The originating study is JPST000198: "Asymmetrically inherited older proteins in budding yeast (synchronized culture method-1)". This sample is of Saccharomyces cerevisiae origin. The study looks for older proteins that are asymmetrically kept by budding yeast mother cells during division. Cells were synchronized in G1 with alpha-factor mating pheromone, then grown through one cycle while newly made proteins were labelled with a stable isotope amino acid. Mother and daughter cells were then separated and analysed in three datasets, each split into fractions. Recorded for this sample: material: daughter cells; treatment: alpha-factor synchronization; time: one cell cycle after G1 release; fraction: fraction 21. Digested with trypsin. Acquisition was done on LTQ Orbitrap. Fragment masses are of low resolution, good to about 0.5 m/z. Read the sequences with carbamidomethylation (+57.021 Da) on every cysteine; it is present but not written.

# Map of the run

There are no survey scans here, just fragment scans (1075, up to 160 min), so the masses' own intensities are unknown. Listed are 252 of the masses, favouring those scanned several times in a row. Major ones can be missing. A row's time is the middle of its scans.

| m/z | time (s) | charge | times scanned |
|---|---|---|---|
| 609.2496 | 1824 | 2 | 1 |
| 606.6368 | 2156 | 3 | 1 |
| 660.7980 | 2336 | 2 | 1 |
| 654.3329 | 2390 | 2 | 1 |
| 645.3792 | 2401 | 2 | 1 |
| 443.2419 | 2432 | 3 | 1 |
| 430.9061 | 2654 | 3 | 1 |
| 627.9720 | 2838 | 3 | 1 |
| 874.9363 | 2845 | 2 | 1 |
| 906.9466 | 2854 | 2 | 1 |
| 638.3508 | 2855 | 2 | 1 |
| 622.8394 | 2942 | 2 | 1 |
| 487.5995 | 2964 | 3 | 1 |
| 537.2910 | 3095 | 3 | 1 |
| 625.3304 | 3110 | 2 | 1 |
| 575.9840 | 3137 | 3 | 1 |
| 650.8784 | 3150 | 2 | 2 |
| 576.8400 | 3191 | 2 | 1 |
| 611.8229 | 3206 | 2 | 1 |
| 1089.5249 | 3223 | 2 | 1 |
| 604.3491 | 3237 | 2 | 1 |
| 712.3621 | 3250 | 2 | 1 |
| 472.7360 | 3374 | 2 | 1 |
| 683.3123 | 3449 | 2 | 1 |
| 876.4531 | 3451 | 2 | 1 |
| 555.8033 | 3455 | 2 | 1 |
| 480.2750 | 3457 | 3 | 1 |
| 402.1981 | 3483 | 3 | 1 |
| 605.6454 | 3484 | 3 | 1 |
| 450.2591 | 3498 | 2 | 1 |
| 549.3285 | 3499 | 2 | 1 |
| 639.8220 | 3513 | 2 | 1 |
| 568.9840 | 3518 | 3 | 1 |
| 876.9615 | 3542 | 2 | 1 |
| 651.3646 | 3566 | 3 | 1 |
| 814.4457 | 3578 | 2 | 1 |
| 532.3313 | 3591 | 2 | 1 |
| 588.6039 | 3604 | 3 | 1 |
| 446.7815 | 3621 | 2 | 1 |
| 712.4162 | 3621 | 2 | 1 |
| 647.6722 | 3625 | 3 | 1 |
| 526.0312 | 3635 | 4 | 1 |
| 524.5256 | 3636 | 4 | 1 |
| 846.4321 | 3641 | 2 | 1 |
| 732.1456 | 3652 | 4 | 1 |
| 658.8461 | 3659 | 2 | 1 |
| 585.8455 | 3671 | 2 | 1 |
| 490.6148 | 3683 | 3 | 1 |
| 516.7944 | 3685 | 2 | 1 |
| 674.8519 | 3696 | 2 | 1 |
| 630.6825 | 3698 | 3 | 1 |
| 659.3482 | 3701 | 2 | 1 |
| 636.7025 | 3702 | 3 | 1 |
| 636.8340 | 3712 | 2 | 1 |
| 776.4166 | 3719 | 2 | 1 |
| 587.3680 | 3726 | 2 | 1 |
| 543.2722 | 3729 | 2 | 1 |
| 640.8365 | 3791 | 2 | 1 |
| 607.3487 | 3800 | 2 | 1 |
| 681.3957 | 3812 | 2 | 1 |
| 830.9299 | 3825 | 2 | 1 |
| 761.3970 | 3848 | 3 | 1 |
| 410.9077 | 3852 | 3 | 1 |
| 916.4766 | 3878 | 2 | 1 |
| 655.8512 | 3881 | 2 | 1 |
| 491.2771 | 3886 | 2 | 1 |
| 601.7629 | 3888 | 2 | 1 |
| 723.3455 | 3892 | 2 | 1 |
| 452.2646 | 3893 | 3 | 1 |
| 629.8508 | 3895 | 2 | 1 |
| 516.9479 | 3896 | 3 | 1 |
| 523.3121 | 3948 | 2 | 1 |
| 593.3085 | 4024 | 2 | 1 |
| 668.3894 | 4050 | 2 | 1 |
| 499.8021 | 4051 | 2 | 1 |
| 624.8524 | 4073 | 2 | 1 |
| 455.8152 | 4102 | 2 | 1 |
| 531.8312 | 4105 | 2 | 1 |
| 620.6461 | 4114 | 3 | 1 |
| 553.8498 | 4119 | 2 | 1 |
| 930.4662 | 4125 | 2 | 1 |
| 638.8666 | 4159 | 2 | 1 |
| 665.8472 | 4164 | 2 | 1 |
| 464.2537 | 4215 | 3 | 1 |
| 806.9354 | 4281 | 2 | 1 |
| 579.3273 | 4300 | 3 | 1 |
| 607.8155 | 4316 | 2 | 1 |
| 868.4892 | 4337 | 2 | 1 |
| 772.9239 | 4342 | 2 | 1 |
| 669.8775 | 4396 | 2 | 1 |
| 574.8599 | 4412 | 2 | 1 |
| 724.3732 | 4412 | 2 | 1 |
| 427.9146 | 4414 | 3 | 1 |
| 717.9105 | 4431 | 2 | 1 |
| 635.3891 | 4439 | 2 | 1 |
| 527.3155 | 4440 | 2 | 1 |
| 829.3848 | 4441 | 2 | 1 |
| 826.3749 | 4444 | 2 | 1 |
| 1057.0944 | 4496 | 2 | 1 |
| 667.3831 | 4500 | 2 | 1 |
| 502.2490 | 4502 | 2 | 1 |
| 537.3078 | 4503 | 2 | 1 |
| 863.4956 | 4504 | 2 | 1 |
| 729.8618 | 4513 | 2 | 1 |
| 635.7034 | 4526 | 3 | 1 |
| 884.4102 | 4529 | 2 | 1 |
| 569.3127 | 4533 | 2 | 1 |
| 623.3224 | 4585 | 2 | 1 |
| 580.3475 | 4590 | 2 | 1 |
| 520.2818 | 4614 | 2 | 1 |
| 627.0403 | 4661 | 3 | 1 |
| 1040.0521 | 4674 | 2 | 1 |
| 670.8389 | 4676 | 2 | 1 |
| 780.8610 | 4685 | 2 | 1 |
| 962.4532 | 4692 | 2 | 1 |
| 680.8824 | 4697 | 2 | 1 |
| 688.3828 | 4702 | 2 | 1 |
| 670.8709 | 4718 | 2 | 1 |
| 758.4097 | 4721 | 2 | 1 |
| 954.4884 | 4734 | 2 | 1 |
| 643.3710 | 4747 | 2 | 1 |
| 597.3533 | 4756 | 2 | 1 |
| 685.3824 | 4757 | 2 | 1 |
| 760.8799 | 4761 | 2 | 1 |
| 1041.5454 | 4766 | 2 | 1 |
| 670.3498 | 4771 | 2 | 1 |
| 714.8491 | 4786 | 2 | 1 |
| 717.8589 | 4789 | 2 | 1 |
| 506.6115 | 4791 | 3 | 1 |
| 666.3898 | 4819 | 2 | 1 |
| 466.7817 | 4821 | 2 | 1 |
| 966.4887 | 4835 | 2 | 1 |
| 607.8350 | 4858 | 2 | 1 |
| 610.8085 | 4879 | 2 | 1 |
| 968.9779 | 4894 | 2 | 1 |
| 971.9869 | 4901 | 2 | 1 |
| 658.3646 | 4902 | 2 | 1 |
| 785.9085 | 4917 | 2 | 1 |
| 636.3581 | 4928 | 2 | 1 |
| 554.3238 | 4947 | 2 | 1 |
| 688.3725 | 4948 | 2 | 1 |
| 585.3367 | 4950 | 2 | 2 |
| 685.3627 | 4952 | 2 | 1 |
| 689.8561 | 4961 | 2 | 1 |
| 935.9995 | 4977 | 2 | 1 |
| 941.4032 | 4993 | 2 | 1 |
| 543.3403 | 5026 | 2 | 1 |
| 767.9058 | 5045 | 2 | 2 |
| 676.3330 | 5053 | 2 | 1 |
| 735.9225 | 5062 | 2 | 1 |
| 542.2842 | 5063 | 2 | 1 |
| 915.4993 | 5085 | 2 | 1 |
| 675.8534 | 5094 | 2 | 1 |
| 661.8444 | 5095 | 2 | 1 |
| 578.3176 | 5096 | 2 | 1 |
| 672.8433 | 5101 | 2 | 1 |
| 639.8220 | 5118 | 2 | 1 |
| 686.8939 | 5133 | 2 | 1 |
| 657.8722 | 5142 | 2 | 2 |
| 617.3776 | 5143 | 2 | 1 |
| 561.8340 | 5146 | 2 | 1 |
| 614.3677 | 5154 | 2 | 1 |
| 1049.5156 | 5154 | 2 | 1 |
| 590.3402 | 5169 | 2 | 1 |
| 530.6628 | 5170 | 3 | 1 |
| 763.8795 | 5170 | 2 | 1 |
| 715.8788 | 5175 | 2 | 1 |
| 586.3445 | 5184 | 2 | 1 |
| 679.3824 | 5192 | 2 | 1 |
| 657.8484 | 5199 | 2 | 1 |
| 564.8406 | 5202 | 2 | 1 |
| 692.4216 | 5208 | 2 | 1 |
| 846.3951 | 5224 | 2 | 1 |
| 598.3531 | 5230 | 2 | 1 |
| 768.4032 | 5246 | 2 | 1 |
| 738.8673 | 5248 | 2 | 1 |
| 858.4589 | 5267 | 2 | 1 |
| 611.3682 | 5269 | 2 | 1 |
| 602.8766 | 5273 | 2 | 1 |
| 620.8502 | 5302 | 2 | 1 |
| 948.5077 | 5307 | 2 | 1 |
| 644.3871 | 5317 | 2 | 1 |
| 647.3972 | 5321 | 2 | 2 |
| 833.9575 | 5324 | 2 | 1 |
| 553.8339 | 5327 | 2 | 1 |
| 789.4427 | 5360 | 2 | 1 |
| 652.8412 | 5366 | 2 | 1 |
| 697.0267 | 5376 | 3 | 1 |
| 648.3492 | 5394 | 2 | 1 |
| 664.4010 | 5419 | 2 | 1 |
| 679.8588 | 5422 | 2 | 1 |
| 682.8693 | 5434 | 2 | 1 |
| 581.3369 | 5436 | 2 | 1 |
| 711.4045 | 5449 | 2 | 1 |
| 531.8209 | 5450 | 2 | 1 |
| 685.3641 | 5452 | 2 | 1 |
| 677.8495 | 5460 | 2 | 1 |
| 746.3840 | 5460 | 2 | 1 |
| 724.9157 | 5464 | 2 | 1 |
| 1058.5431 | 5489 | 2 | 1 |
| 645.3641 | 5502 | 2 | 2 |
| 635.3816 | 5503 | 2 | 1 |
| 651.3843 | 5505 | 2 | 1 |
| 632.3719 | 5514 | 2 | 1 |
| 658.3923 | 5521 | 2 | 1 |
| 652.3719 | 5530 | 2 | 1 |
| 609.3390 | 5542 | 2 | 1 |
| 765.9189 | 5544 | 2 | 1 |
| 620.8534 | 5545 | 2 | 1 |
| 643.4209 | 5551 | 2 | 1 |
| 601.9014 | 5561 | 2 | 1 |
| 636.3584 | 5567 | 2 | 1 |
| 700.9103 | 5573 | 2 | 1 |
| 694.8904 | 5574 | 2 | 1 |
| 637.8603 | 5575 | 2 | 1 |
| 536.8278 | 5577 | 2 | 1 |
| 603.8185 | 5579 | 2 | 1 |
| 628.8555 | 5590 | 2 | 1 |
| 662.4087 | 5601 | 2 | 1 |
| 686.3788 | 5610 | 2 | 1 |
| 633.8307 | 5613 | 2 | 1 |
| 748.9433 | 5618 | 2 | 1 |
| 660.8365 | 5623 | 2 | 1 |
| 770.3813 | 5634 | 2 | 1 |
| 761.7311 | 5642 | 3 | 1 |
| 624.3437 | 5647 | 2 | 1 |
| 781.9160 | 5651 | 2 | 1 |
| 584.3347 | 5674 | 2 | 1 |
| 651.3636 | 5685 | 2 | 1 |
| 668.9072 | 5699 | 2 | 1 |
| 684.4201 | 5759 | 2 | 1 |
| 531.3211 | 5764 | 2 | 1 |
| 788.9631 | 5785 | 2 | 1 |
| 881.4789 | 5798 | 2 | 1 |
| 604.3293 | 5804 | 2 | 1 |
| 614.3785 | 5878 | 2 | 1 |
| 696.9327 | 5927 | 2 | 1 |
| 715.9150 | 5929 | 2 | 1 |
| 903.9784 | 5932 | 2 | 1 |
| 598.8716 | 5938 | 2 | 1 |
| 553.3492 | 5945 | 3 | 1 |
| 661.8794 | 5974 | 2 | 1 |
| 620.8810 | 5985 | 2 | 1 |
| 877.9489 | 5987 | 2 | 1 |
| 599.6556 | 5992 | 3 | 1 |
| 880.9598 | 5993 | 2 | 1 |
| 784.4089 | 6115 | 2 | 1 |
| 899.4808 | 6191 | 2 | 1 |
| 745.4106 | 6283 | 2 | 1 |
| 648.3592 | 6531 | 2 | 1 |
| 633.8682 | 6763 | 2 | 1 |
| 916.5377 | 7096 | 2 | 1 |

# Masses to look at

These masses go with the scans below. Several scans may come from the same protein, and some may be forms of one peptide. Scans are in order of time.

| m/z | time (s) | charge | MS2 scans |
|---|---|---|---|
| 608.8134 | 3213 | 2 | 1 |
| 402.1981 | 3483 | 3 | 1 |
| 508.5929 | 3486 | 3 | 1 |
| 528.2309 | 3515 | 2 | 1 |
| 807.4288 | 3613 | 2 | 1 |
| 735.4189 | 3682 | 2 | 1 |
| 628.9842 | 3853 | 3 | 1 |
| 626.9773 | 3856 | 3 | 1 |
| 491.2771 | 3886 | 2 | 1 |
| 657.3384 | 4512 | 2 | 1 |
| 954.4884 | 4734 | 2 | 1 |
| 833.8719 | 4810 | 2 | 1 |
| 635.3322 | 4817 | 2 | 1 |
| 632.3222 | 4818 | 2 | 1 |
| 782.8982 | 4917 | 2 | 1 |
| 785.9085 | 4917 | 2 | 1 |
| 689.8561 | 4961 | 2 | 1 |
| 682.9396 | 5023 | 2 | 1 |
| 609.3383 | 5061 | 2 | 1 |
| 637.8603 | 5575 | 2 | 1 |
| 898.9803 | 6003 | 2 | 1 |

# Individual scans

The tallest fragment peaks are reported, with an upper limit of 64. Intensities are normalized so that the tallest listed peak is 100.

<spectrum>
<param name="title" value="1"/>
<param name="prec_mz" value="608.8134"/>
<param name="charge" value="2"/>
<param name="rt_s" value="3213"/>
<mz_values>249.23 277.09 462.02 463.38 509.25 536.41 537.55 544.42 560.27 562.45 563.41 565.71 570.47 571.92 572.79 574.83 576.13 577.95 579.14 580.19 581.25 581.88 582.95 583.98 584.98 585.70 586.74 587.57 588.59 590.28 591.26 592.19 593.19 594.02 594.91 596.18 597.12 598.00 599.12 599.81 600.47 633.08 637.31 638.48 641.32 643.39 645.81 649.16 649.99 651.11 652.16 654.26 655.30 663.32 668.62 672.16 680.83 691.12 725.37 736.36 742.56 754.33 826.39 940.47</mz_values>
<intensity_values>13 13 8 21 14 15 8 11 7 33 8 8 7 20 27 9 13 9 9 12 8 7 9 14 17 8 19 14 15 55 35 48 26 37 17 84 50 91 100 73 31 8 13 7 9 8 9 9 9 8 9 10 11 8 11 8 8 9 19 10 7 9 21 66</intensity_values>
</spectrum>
Putative peptide: YLNTYVTQSK
Match probability: 99%
Other candidates: n/a
Ions assigned: 463.38 y4 | 562.45 y5 +V | 725.37 y6 +Y | 826.39 y7 +T | 940.47 y8 +N | 277.09 b2 +YL | 655.30 b5 +NTY | 754.33 b6 +V | 637.31 b5-H2O | 736.36 b6-H2O | 249.23 a2 | 599.81 parent-H2O 2+ | 563.41 y5 M+1

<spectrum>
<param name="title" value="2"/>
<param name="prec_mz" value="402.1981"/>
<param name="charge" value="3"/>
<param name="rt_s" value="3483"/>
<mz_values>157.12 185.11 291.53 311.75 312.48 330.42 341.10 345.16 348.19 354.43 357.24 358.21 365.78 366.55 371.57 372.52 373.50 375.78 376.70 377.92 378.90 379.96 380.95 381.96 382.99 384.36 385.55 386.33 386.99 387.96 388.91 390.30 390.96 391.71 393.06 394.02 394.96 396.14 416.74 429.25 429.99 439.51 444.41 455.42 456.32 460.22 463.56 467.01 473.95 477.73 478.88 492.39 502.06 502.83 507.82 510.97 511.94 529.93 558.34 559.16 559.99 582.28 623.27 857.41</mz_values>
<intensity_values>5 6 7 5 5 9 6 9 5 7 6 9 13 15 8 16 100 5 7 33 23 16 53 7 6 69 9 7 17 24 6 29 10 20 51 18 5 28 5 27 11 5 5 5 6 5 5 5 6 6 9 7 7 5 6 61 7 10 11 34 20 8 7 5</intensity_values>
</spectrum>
Putative peptide: SPYPHMFPTK
Match probability: 99%
Other candidates: n/a
Ions assigned: 345.16 y3 +PTK | 492.39 y4 +F | 623.27 y5 +M | 380.95 y6 2+ +H | 857.41 y7 +P | 429.25 y7 2+ | 510.97 y8 2+ +Y | 559.16 y9 2+ +P | 373.50 y9 3+ | 185.11 b2 +SP | 348.19 b3 +Y | 582.28 b5 +PH | 357.24 b6 2+ +M | 529.93 b9 2+ +FPT | 157.12 a2

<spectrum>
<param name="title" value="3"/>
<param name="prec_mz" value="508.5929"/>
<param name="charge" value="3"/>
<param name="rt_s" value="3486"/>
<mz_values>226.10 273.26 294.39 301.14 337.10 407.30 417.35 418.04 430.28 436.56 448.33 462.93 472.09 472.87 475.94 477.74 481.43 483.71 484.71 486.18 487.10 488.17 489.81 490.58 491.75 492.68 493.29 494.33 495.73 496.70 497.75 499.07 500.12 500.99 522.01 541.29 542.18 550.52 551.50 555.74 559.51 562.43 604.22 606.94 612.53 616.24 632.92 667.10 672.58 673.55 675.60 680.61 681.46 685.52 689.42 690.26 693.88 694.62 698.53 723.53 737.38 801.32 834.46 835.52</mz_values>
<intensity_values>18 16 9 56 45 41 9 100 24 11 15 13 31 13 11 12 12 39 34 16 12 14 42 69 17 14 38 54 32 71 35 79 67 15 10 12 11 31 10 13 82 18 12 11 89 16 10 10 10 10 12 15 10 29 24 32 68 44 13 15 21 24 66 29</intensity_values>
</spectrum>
Putative peptide: HYFNKPSQDLFK
Match probability: 99%
Other candidates: n/a
Ions assigned: 294.39 y2 +FK | 407.30 y3 +L | 737.38 y6 +SQD | 834.46 y7 +P | 418.04 y7 2+ | 612.53 y10 2+ +FNK | 693.88 y11 2+ +Y | 301.14 b2 +HY | 448.33 b3 +F | 562.43 b4 +N | 690.26 b5 +K | 559.51 b9 2+ | 689.42 b11 2+ +LF | 430.28 b3-H2O | 835.52 y7 M+1

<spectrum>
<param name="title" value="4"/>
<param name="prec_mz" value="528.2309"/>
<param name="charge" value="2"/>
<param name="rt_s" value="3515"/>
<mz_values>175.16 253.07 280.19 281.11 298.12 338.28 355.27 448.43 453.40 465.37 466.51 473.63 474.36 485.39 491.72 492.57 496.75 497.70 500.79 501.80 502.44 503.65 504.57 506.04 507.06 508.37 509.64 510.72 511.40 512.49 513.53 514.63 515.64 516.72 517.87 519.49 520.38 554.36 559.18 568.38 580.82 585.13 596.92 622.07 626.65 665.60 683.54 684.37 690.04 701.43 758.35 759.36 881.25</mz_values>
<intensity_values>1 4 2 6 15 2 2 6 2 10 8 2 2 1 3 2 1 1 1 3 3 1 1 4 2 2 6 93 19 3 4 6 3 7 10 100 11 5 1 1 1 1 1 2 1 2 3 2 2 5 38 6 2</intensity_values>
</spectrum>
Putative peptide: CHGFTFMR
Match probability: 99%
Other candidates: n/a
Ions assigned: 453.40 y3 +FMR | 554.36 y4 +T | 701.43 y5 +F | 758.35 y6 +G | 448.43 y7 2+ +H | 298.12 b2 +CH | 683.54 y5-H2O | 281.11 b2-NH3 | 519.49 parent-H2O 2+ | 759.36 y6 M+1

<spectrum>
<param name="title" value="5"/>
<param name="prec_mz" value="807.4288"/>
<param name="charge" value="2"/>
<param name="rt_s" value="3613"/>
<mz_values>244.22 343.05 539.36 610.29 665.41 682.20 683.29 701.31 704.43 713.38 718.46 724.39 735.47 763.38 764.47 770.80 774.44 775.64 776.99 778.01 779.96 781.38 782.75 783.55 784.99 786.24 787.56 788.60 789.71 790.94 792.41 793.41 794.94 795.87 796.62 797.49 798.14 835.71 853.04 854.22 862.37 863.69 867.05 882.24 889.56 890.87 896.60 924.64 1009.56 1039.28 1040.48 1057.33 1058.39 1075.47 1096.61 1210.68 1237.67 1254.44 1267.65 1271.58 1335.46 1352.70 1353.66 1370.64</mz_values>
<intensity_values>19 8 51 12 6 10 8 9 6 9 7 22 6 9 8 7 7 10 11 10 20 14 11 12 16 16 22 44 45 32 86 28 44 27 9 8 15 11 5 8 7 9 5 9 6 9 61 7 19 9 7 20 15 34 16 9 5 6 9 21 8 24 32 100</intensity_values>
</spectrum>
Putative peptide: STSAGNSITANAPVVPK
Match probability: 99%
Other candidates: n/a
Ions assigned: 244.22 y2 +PK | 539.36 y5 +PVV | 610.29 y6 +A | 724.39 y7 +N | 896.60 y9 +TA | 1009.56 y10 +I | 1096.61 y11 +S | 1210.68 y12 +N | 1267.65 y13 +G | 713.38 y15 2+ +SA | 718.46 b8 | 1075.47 b12 | 1271.58 b14 +PV | 1370.64 b15 +V | 704.43 y15-H2O 2+ | 701.31 b8-NH3 | 1254.44 b14-NH3 | 1352.70 b15-H2O | 1353.66 b15-NH3 | 862.37 a10

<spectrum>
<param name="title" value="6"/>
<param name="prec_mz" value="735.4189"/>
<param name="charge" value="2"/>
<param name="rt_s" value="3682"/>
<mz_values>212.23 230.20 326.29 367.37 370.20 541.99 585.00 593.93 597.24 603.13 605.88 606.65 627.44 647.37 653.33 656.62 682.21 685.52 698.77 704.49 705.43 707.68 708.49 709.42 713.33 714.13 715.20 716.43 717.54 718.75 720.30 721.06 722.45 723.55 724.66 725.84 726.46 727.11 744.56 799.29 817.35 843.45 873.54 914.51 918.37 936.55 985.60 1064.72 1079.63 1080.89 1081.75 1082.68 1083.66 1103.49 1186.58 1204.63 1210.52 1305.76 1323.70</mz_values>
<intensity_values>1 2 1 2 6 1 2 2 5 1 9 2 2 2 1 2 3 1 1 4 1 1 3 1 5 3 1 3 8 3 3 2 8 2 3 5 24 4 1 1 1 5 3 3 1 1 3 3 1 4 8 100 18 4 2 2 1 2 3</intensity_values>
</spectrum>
Putative peptide: unidentified

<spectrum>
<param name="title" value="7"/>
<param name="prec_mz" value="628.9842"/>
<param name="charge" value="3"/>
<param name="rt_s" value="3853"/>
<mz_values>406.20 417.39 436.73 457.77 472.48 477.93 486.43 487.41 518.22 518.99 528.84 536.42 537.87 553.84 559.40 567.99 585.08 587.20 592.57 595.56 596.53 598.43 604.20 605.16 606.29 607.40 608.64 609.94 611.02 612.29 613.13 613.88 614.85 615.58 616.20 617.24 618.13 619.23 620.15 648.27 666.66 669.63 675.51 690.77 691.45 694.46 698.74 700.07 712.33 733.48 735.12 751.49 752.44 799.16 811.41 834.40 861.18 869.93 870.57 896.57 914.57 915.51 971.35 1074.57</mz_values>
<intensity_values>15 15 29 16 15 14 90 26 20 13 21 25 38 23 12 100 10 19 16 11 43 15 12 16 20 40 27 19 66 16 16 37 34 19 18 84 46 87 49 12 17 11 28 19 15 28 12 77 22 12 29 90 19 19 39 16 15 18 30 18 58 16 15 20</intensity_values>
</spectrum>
Putative peptide: YSHVPQVCYGSALQAAK(+6.02)
Match probability: 99%
Other candidates: n/a
Ions assigned: 536.42 y5 | 607.40 y6 +A | 694.46 y7 +S | 751.49 y8 +G | 914.57 y9 +Y | 457.77 y9 2+ | 1074.57 y10 +C | 537.87 y10 2+ | 700.07 y13 2+ +PQV | 712.33 b6 | 811.41 b7 +V | 486.43 b8 2+ +C | 567.99 b9 2+ +Y | 596.53 b10 2+ +G | 675.51 b12 2+ +SA | 752.44 y8 M+1 | 915.51 y9 M+1

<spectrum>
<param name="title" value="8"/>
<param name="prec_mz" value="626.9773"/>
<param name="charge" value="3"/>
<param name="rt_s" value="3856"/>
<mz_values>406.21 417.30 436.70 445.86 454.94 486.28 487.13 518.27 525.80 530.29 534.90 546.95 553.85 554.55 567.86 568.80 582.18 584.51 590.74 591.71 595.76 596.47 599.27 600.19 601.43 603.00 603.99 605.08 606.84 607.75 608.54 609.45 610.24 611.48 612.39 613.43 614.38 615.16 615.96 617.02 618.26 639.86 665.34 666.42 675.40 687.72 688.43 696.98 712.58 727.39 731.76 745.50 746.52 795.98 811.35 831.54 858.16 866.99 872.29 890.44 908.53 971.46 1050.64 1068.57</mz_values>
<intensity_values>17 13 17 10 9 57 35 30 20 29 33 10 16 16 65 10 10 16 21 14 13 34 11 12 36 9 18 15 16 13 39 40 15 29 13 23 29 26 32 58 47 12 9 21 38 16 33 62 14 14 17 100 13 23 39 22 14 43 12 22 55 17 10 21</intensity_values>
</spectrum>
Compared with scan 7, the neutral mass is about 6.02 Da lighter. The peaks in common include scan 7's b7, b8 2+, b9 2+, b10 2+ and b12 2+. Moved by the same mass: scan 7's y5 to 530.29, y6 to 601.43, y7 to 688.43, y8 to 745.50, y9 to 908.53.
Putative peptide: YSHVPQVCYGSALQAAK
Match probability: 99%
Other candidates: n/a
Ions assigned: 417.30 y4 | 530.29 y5 +L | 601.43 y6 +A | 688.43 y7 +S | 745.50 y8 +G | 908.53 y9 +Y | 454.94 y9 2+ | 1068.57 y10 +C | 534.90 y10 2+ | 584.51 y11 2+ +V | 696.98 y13 2+ +PQ | 811.35 b7 | 406.21 b7 2+ | 971.46 b8 +C | 486.28 b8 2+ | 567.86 b9 2+ +Y | 596.47 b10 2+ +G | 675.40 b12 2+ +SA | 795.98 b14 2+ +LQ | 831.54 b15 2+ +A | 866.99 b16 2+ +A

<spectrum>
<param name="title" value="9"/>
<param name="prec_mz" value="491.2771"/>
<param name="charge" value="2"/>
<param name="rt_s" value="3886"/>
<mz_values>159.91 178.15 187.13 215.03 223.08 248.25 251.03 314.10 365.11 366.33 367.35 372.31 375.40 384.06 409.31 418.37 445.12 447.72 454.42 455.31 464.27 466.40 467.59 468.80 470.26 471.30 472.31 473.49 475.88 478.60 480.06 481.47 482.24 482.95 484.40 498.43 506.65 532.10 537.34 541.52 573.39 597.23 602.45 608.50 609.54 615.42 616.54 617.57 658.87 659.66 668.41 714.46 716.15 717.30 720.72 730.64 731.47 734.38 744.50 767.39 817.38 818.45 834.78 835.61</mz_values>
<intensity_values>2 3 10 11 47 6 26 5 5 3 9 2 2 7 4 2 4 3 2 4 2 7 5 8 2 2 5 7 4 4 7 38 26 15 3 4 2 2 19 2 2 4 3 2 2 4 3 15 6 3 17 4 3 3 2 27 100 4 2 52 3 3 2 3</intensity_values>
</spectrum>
Putative peptide: unidentified

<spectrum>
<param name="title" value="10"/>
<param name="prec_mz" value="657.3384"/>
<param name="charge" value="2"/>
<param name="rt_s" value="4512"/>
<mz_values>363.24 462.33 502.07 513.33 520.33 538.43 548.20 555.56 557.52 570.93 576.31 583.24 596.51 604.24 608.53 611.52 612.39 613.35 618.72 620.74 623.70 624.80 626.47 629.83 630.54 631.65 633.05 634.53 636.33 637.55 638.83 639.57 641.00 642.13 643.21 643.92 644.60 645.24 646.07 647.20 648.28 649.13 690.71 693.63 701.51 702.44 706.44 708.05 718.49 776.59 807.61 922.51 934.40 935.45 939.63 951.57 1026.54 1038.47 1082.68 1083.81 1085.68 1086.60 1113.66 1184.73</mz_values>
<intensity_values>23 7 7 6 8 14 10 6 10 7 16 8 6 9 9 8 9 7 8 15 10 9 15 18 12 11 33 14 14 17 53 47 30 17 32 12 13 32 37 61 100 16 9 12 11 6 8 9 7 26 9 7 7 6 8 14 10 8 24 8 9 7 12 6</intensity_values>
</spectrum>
Putative peptide: SLSSYLSNVSTR
Match probability: 99%
Other candidates: n/a
Ions assigned: 363.24 y3 +STR | 462.33 y4 +V | 576.31 y5 +N | 776.59 y7 +LS | 939.63 y8 +Y | 1026.54 y9 +S | 1113.66 y10 +S | 557.52 y10 2+ | 538.43 b5 | 951.57 b9 | 1038.47 b10 +S | 922.51 y8-NH3 | 520.33 b5-H2O | 934.40 b9-NH3 | 648.28 parent-H2O 2+

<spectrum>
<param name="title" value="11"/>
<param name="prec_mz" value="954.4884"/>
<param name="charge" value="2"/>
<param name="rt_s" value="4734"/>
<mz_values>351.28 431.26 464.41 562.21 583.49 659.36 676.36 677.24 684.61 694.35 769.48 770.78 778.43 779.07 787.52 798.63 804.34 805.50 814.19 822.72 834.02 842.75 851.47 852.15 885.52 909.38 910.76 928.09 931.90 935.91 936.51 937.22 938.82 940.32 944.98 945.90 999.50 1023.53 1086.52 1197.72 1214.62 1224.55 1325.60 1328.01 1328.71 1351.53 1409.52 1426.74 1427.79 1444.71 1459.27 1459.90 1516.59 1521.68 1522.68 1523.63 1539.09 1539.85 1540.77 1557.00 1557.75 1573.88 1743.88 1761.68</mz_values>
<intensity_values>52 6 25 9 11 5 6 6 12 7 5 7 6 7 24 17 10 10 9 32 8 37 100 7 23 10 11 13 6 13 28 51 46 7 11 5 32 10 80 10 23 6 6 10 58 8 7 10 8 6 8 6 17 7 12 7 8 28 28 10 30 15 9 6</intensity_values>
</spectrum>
Putative peptide: no peptide assigned

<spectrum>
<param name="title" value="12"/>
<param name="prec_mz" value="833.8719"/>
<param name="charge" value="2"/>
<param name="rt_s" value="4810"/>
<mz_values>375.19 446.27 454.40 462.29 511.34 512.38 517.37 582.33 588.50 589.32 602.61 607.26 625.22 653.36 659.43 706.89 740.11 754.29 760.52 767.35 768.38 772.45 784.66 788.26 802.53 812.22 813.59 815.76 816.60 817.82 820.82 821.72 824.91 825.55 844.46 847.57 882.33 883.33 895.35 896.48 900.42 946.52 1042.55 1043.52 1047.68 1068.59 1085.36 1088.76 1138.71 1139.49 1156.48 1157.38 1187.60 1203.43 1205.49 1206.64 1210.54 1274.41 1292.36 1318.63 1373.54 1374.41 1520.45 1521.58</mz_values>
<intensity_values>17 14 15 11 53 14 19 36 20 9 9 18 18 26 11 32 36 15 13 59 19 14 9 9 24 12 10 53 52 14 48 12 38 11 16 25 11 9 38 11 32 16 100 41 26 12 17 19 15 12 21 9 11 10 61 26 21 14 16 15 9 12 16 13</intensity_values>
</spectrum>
Putative peptide: TSCLYFQNAAGCFK
Match probability: 99%
Other candidates: n/a
Ions assigned: 511.34 y4 | 582.33 y5 +A | 653.36 y6 +A | 767.35 y7 +N | 895.35 y8 +Q | 1042.55 y9 +F | 1205.49 y10 +Y | 1318.63 y11 +L | 740.11 y12 2+ +C | 462.29 b4 | 625.22 b5 +Y | 772.45 b6 +F | 900.42 b7 +Q | 1085.36 b9 +NA | 1156.48 b10 +A | 1373.54 b12 +GC | 1187.60 y10-H2O | 607.26 b5-H2O | 754.29 b6-H2O | 882.33 b7-H2O | 824.91 parent-H2O 2+ | 512.38 y4 M+1 | 768.38 y7 M+1 | 896.48 y8 M+1 | 1043.52 y9 M+1 | 1157.38 b10 M+1 | 1206.64 y10 M+1

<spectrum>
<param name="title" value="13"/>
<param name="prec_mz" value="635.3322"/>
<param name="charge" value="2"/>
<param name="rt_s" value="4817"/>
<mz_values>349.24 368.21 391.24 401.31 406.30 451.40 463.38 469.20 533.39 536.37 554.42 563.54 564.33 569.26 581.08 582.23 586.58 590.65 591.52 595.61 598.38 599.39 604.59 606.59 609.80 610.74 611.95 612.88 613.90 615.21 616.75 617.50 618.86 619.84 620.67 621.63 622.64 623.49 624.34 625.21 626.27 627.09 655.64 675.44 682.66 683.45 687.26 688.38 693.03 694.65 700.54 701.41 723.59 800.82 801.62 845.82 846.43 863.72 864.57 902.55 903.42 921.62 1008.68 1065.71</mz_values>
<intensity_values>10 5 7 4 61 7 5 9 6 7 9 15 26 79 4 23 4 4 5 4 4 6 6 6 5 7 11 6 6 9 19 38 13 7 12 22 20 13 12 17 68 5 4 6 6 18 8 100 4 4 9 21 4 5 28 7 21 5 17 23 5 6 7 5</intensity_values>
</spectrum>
Putative peptide: no peptide assigned

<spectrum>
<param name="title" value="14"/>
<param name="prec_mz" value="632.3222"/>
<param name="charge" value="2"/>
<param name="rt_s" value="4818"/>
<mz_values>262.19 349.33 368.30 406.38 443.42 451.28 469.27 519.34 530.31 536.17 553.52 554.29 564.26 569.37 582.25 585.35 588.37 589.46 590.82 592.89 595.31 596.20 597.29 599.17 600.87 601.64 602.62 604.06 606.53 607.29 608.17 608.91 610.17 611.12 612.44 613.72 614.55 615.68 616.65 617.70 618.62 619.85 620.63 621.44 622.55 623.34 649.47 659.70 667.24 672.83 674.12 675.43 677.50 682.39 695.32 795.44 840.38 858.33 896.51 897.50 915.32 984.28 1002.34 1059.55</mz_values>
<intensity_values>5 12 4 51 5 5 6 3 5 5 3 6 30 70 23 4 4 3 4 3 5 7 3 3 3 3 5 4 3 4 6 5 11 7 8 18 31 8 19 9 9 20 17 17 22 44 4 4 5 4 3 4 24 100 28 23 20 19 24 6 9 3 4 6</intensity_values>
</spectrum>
Putative peptide: FGYTILYGSSR
Match probability: 99%
Other candidates: n/a
Ions assigned: 262.19 y2 +SR | 349.33 y3 +S | 406.38 y4 +G | 569.37 y5 +Y | 682.39 y6 +L | 795.44 y7 +I | 896.51 y8 +T | 1059.55 y9 +Y | 530.31 y9 2+ | 368.30 b3 +FGY | 469.27 b4 +T | 582.25 b5 +I | 695.32 b6 +L | 858.33 b7 +Y | 915.32 b8 +G | 451.28 b4-H2O | 564.26 b5-H2O | 677.50 b6-H2O | 840.38 b7-H2O | 554.29 a5 | 623.34 parent-H2O 2+

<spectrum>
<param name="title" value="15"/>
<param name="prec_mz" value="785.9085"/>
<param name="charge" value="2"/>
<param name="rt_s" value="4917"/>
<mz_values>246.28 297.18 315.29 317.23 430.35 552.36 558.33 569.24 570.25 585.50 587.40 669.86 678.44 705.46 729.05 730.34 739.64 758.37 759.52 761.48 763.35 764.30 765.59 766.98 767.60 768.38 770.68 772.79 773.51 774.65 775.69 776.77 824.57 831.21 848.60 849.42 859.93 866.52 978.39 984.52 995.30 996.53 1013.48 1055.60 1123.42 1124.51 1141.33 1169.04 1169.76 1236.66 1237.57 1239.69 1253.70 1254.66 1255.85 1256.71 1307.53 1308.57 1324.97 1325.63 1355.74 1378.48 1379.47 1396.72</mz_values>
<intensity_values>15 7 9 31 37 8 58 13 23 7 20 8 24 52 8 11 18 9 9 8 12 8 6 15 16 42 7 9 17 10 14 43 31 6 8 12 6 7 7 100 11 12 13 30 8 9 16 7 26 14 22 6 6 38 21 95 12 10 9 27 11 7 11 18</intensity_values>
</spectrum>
Putative peptide: NTVSNACLFQIAAR(+6.02)
Match probability: 99%
Other candidates: n/a
Ions assigned: 824.57 y7 | 984.52 y8 +C | 1055.60 y9 +A | 1169.76 y10 +N | 585.50 y10 2+ | 1256.71 y11 +S | 1355.74 y12 +V | 678.44 y12 2+ | 729.05 y13 2+ +T | 315.29 b3 +NTV | 587.40 b6 +SNA | 1239.69 y11-NH3 | 297.18 b3-H2O | 569.24 b6-H2O | 570.25 b6-NH3 | 730.34 b7-NH3 | 776.77 parent-H2O 2+

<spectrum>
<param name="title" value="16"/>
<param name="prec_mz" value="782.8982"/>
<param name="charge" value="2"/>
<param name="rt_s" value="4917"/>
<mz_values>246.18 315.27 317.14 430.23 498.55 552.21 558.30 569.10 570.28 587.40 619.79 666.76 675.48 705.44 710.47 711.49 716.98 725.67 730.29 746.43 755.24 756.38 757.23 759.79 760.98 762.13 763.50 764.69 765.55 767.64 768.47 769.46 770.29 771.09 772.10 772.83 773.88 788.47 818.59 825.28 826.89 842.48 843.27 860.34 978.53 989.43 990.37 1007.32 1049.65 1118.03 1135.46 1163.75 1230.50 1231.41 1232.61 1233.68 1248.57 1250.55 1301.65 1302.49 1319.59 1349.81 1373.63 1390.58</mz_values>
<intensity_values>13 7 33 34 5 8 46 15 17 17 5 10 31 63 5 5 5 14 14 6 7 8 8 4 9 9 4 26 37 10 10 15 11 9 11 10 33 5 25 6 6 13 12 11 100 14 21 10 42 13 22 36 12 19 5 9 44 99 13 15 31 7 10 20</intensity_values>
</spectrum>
Relative to scan 15, this peptide measures about 6.02 Da lighter. Recurring here: that scan's b3 and b6. Shifted by that mass: scan 15's y7 to 818.59, y8 to 978.53, y9 to 1049.65, y10 to 1163.75, y11 to 1250.55.
Putative peptide: NTVSNACLFQIAAR
Match probability: 99%
Other candidates: n/a
Ions assigned: 246.18 y2 +AR | 317.14 y3 +A | 430.23 y4 +I | 558.30 y5 +Q | 705.44 y6 +F | 818.59 y7 +L | 978.53 y8 +C | 1049.65 y9 +A | 1163.75 y10 +N | 1250.55 y11 +S | 1349.81 y12 +V | 675.48 y12 2+ | 315.27 b3 +NTV | 587.40 b6 +SNA | 860.34 b8 +CL | 1007.32 b9 +F | 1135.46 b10 +Q | 1248.57 b11 +I | 1319.59 b12 +A | 1390.58 b13 +A | 716.98 y13-H2O 2+ | 569.10 b6-H2O | 570.28 b6-NH3 | 730.29 b7-NH3 | 989.43 b9-H2O | 990.37 b9-NH3 | 1230.50 b11-H2O | 1301.65 b12-H2O | 1302.49 b12-NH3 | 1373.63 b13-NH3 | 773.88 parent-H2O 2+

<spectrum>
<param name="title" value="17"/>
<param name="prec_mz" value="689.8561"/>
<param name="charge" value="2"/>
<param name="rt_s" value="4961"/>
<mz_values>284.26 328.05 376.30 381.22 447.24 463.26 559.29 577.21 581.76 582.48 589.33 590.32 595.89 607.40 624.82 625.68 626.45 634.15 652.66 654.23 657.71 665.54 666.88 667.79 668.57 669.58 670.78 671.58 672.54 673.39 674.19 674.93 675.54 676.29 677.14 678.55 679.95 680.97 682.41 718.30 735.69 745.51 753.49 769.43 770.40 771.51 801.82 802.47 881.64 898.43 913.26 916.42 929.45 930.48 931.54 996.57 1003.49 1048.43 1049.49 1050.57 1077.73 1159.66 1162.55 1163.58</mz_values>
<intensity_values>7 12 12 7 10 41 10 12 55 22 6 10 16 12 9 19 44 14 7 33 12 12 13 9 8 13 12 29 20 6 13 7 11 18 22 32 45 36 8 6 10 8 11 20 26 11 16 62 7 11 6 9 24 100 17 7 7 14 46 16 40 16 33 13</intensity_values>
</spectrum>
Putative peptide: unidentified

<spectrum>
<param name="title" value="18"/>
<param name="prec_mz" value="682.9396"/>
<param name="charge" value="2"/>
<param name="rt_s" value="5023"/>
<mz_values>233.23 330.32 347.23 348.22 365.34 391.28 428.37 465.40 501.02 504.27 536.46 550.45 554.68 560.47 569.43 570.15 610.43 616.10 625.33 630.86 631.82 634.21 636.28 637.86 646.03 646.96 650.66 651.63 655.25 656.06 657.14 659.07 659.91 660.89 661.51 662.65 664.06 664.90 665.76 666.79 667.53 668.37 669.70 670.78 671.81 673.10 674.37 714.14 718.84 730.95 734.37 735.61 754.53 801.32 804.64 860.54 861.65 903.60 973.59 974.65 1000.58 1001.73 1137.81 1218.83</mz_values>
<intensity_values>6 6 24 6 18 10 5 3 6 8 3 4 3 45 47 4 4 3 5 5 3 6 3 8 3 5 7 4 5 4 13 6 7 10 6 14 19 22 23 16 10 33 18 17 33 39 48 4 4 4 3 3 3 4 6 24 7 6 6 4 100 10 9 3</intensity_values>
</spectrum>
Putative peptide: NIHPVIIIQALK(+6.02)
Match probability: 99%
Other candidates: n/a
Ions assigned: 465.40 y4 | 804.64 y7 +III | 903.60 y8 +V | 1000.58 y9 +P | 501.02 y9 2+ | 1137.81 y10 +H | 569.43 y10 2+ | 365.34 b3 +NIH | 560.47 y5-H2O | 347.23 b3-H2O | 1001.73 y9 M+1

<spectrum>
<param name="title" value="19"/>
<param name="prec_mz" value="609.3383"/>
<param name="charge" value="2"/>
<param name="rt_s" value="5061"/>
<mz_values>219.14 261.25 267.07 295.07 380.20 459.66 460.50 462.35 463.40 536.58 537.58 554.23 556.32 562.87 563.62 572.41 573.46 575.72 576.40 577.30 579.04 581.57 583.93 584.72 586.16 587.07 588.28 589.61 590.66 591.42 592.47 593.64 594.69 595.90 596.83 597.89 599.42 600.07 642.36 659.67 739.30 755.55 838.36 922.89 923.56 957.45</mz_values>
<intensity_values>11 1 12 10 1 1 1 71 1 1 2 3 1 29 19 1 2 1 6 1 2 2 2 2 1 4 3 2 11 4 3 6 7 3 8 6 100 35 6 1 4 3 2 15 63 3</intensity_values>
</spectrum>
Putative peptide: YMPAIYVLNK(+6.02)
Match probability: 99%
Other candidates: n/a
Ions assigned: 380.20 y3 +LNK(+6.02) | 642.36 y5 +YV | 755.55 y6 +I | 923.56 y8 +PA | 462.35 y8 2+ | 295.07 b2 +YM | 576.40 b5 +PAI | 739.30 b6 +Y | 838.36 b7 +V | 267.07 a2 or y2 | 600.07 parent-H2O 2+ | 577.30 b5 M+1

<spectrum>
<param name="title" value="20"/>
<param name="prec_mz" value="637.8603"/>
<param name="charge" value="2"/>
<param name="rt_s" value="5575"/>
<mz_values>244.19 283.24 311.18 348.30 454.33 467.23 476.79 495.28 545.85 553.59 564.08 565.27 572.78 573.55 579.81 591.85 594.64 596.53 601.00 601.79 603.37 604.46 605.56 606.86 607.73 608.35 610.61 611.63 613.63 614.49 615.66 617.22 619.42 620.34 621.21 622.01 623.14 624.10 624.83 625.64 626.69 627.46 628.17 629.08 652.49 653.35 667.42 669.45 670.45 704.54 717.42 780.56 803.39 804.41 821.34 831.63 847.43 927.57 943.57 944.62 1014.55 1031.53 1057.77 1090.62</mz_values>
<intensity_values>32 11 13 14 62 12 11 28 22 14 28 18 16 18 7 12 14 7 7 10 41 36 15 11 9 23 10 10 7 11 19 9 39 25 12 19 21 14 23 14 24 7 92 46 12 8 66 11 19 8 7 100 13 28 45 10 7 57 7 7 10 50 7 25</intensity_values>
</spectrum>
Putative peptide: SPYFINVPIPK
Match probability: 99%
Other candidates: n/a
Ions assigned: 244.19 y2 +PK | 454.33 y4 +PI | 667.42 y6 +NV | 780.56 y7 +I | 927.57 y8 +F | 1090.62 y9 +Y | 545.85 y9 2+ | 594.64 y10 2+ +P | 348.30 b3 +SPY | 495.28 b4 +F | 608.35 b5 +I | 821.34 b7 +NV | 1031.53 b9 +PI | 704.54 b6-H2O | 803.39 b7-H2O | 804.41 b7-NH3 | 1014.55 b9-NH3 | 467.23 a4

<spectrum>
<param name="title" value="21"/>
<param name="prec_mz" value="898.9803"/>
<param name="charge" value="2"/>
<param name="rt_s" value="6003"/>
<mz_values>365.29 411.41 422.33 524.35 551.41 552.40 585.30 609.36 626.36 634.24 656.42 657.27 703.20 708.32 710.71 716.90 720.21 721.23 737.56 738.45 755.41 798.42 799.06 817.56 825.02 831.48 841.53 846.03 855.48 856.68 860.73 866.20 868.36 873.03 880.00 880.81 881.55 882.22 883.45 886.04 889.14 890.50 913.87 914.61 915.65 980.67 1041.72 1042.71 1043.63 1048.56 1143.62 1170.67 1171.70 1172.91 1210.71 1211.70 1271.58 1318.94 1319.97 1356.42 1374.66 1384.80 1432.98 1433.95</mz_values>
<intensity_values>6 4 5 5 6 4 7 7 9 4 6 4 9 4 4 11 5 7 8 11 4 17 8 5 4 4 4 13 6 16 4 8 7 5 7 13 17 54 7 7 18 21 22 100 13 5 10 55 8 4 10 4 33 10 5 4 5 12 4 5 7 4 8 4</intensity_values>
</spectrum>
Putative peptide: YLIAVKSNNLEEFTR
Match probability: 40%
Other candidates: none of these (60%)
Ions assigned: 817.56 y14 2+ | 1374.66 b12

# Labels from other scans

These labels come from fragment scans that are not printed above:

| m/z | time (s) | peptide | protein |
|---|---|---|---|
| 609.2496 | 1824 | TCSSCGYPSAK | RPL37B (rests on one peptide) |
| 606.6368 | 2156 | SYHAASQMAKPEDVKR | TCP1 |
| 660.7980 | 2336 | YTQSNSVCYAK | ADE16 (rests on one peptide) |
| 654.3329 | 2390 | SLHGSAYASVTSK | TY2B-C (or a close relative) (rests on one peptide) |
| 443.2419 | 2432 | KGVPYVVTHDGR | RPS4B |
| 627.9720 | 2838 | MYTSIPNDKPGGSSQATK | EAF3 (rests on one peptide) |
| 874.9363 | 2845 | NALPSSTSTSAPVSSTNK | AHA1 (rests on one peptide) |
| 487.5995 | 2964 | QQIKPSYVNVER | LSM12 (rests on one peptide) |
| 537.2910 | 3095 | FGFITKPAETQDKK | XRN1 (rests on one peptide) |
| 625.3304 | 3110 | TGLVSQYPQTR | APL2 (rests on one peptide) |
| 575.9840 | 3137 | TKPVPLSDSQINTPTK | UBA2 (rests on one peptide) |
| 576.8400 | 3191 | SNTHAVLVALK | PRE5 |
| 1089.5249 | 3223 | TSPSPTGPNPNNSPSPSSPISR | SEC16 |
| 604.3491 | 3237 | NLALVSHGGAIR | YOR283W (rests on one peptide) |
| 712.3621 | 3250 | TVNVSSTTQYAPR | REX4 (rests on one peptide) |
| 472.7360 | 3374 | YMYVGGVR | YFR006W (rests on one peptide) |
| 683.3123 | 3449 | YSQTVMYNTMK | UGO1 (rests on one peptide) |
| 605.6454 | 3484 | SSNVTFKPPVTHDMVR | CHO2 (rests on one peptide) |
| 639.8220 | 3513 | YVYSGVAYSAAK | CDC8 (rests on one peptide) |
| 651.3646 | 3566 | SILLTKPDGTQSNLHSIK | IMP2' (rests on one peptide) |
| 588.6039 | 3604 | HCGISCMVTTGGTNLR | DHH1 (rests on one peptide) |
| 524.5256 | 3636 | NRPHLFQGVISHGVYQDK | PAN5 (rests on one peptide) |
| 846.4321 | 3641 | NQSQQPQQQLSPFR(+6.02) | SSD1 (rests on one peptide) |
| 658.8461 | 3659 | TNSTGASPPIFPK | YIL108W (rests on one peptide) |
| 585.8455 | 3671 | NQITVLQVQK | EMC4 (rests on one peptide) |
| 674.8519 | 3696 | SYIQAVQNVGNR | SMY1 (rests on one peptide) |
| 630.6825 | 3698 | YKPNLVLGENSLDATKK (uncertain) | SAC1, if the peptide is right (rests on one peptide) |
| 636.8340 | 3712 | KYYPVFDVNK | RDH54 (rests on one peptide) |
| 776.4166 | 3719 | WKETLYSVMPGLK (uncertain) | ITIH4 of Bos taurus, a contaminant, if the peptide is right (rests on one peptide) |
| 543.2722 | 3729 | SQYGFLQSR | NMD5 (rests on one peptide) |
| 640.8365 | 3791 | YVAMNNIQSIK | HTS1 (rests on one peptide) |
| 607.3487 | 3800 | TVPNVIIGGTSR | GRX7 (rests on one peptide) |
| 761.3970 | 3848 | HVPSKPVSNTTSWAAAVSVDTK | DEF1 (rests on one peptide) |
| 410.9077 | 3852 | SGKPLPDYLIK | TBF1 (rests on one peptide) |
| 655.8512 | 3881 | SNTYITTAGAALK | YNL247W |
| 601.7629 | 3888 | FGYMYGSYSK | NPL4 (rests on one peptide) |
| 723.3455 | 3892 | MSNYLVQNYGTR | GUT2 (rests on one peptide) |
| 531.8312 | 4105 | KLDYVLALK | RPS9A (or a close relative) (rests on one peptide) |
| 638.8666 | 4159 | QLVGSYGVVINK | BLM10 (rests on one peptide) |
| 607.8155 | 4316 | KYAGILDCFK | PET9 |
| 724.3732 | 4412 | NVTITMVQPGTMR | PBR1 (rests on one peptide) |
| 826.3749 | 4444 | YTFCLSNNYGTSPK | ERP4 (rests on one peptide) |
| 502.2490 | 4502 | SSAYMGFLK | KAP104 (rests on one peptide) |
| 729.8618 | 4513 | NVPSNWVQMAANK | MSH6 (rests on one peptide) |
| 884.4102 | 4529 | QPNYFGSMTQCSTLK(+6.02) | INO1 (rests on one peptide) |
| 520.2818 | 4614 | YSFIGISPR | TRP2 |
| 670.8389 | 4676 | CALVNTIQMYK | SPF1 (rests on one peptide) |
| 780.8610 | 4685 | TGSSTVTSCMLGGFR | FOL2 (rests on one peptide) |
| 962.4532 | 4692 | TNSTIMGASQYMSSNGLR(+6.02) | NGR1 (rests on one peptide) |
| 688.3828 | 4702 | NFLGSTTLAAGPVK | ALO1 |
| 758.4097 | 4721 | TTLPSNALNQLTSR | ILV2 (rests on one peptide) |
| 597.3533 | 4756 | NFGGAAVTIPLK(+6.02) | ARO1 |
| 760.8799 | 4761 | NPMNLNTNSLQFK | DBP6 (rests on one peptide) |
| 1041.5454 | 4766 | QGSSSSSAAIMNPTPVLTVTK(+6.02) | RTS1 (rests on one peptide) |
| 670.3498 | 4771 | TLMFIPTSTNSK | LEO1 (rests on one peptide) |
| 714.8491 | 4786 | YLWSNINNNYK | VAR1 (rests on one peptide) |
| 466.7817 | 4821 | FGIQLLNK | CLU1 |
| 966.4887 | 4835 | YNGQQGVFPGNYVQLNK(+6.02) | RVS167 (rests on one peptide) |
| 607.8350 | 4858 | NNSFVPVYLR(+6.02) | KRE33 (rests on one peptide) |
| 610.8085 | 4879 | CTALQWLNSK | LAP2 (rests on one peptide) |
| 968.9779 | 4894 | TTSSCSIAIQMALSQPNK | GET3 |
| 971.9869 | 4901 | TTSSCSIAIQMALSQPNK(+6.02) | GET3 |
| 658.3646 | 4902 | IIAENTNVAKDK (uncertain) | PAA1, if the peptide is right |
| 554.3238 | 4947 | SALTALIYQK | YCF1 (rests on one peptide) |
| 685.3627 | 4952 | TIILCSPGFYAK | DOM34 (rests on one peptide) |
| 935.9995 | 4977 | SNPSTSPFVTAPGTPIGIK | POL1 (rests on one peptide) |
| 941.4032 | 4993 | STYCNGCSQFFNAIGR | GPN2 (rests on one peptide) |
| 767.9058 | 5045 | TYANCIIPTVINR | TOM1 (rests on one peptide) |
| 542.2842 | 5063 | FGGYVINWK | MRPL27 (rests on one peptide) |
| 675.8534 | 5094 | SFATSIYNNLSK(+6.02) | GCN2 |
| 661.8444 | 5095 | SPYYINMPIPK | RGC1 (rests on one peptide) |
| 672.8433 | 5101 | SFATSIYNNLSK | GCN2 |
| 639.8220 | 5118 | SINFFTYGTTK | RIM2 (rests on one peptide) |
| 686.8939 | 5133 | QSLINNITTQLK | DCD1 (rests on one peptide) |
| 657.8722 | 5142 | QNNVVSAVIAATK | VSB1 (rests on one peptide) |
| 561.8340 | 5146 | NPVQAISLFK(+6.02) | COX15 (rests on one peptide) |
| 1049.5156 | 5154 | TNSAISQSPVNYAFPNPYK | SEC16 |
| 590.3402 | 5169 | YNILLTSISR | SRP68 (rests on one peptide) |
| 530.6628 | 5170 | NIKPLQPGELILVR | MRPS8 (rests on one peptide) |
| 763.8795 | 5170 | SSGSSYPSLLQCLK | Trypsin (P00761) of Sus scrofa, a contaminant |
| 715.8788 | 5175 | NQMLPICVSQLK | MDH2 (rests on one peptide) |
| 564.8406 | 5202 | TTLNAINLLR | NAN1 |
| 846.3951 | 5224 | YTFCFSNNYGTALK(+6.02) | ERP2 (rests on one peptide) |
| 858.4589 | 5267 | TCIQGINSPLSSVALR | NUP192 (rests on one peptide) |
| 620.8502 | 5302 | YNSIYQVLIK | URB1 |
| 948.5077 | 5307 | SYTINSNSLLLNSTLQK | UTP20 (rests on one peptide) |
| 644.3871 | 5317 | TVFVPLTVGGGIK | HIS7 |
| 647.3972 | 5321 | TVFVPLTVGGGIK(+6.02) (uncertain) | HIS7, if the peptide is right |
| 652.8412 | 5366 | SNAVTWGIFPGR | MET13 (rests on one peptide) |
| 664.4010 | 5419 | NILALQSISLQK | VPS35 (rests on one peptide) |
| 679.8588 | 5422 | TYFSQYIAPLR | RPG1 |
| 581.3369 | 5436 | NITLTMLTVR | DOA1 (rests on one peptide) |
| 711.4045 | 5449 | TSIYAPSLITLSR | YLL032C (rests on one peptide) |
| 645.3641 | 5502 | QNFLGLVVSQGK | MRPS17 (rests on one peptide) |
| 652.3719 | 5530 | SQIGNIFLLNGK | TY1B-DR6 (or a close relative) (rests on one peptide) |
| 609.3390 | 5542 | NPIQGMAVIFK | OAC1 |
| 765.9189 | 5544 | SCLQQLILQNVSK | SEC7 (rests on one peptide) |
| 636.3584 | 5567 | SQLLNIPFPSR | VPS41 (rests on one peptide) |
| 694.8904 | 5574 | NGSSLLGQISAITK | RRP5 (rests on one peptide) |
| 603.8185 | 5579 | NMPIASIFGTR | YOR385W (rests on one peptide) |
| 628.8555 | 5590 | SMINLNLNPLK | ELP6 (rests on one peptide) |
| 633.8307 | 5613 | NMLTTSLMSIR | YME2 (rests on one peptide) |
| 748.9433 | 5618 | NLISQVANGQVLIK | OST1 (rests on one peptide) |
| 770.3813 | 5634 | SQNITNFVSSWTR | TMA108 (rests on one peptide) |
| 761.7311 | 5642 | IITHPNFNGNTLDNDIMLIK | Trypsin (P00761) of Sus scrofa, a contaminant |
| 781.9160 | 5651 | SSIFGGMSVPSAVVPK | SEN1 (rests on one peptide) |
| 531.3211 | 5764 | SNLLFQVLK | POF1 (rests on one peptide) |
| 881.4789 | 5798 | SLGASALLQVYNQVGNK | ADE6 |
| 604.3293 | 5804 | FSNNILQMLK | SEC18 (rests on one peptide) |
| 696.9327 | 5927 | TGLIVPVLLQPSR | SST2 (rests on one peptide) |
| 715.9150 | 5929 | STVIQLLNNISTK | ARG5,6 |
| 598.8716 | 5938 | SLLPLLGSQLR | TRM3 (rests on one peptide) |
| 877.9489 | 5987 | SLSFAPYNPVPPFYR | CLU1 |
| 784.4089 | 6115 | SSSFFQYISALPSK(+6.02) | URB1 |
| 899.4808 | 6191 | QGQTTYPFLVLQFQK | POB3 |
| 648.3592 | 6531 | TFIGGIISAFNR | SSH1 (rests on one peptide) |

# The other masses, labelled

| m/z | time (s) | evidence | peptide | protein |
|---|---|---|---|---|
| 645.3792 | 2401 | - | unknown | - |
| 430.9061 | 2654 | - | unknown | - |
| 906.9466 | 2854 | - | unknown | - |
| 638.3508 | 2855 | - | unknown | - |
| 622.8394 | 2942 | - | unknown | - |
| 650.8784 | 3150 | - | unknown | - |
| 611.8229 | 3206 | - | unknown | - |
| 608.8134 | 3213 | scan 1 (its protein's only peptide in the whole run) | YLNTYVTQSK | UBR1 (rests on one peptide) |
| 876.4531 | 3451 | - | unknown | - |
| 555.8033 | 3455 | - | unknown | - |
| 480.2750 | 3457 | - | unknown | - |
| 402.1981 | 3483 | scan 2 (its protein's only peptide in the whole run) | SPYPHMFPTK | TUM1 (rests on one peptide) |
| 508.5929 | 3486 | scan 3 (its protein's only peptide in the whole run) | HYFNKPSQDLFK | MET5 (rests on one peptide) |
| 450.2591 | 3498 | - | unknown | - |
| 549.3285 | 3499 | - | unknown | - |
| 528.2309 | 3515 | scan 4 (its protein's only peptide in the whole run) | CHGFTFMR | PDA1 (rests on one peptide) |
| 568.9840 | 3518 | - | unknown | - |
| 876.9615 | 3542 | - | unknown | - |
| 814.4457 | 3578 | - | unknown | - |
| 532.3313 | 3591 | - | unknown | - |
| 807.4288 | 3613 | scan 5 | STSAGNSITANAPVVPK | ASK10 |
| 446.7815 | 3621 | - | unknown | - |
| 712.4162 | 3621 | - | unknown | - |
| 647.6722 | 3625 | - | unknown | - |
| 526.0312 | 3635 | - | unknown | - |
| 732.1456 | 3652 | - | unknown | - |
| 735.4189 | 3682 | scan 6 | unknown | - |
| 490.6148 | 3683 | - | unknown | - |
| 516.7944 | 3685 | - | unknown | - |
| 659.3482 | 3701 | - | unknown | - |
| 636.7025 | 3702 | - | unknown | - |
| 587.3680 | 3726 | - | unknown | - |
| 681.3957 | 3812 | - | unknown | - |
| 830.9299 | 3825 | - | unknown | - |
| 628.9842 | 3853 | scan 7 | YSHVPQVCYGSALQAAK(+6.02) | SFB3 |
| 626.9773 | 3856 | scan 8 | YSHVPQVCYGSALQAAK | SFB3 |
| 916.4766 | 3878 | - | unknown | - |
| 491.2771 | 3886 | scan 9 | unknown | - |
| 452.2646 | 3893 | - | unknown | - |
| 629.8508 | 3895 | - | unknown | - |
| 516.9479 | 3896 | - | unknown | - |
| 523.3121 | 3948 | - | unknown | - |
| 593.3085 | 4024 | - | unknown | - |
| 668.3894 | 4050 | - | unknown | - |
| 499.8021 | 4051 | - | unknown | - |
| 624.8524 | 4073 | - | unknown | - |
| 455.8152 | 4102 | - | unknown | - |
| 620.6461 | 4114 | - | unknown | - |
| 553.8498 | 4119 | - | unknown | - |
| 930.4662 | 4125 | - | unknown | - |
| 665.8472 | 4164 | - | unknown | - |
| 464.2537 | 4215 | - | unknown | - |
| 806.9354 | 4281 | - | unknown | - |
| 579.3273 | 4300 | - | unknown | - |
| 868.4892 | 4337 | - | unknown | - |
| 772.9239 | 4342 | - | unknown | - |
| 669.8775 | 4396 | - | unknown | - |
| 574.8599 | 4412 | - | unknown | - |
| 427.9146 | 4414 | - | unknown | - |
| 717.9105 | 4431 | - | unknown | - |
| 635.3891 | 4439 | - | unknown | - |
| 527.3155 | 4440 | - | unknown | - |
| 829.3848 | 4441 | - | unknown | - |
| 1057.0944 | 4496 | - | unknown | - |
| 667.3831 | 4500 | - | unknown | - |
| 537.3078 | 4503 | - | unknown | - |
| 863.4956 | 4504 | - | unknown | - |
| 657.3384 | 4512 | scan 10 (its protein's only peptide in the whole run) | SLSSYLSNVSTR | HOS4 (rests on one peptide) |
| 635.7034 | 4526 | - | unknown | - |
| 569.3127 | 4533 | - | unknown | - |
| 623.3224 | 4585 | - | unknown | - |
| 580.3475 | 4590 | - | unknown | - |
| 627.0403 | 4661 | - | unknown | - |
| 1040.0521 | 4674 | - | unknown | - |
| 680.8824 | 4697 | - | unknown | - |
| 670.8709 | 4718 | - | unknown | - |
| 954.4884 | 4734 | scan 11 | unknown | - |
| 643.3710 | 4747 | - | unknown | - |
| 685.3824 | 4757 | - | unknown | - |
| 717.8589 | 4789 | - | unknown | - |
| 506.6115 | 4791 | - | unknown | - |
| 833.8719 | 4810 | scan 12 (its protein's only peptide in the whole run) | TSCLYFQNAAGCFK | RIM20 (rests on one peptide) |
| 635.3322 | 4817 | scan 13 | unknown | - |
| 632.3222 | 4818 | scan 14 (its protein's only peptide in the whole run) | FGYTILYGSSR | TPS3 (rests on one peptide) |
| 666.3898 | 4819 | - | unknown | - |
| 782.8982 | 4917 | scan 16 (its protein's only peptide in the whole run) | NTVSNACLFQIAAR | DFG5 (rests on one peptide) |
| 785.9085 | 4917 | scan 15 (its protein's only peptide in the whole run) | NTVSNACLFQIAAR(+6.02) | DFG5 (rests on one peptide) |
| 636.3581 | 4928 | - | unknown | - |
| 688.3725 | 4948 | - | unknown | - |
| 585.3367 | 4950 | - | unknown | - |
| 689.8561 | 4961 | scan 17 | unknown | - |
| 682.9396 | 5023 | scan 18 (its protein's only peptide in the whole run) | NIHPVIIIQALK(+6.02) | CCT3 (rests on one peptide) |
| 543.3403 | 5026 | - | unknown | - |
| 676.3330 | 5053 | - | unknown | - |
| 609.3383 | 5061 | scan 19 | YMPAIYVLNK(+6.02) | RBG1 |
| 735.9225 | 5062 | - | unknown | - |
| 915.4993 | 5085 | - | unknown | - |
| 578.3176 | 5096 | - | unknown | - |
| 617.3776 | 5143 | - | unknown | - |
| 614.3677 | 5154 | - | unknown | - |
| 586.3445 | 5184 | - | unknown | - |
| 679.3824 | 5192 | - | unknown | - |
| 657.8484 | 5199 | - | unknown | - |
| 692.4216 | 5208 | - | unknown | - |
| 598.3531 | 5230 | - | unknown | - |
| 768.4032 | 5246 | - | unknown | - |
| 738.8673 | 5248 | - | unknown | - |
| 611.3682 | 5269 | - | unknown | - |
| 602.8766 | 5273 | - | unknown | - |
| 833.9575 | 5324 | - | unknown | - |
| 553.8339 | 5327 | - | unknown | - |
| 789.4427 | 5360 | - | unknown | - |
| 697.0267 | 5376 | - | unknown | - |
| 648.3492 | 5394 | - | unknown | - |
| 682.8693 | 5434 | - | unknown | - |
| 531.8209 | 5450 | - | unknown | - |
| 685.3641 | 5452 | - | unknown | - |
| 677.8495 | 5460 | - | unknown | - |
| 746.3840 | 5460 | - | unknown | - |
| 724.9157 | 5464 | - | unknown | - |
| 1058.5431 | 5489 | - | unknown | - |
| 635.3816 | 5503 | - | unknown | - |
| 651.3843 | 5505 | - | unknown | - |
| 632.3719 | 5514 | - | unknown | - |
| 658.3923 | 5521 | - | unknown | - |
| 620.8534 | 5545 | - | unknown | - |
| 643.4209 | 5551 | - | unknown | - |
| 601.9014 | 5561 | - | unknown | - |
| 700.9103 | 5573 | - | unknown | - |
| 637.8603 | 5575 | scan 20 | SPYFINVPIPK | ASK10 |
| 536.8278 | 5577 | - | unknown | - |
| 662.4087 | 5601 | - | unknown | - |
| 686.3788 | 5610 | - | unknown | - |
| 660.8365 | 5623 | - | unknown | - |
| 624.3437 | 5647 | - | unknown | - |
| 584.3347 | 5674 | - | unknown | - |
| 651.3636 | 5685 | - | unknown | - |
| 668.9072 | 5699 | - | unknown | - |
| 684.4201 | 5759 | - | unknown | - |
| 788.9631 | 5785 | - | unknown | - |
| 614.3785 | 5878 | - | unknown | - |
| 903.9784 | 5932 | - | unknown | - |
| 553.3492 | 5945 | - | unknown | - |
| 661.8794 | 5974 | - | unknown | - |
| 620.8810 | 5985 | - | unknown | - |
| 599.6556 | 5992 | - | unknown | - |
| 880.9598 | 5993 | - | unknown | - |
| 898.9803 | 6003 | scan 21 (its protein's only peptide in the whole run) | YLIAVKSNNLEEFTR (only a guess) | CAJ1, if the peptide is right (rests on one peptide) |
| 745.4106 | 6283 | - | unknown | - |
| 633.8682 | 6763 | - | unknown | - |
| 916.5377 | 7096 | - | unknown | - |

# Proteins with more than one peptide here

- Scans 5 and 20: 2 peptides of Activator of SKN7 protein 10 (ASK10, P48361). These scans cover residues 75-85 and 983-999 of its 1146 residues.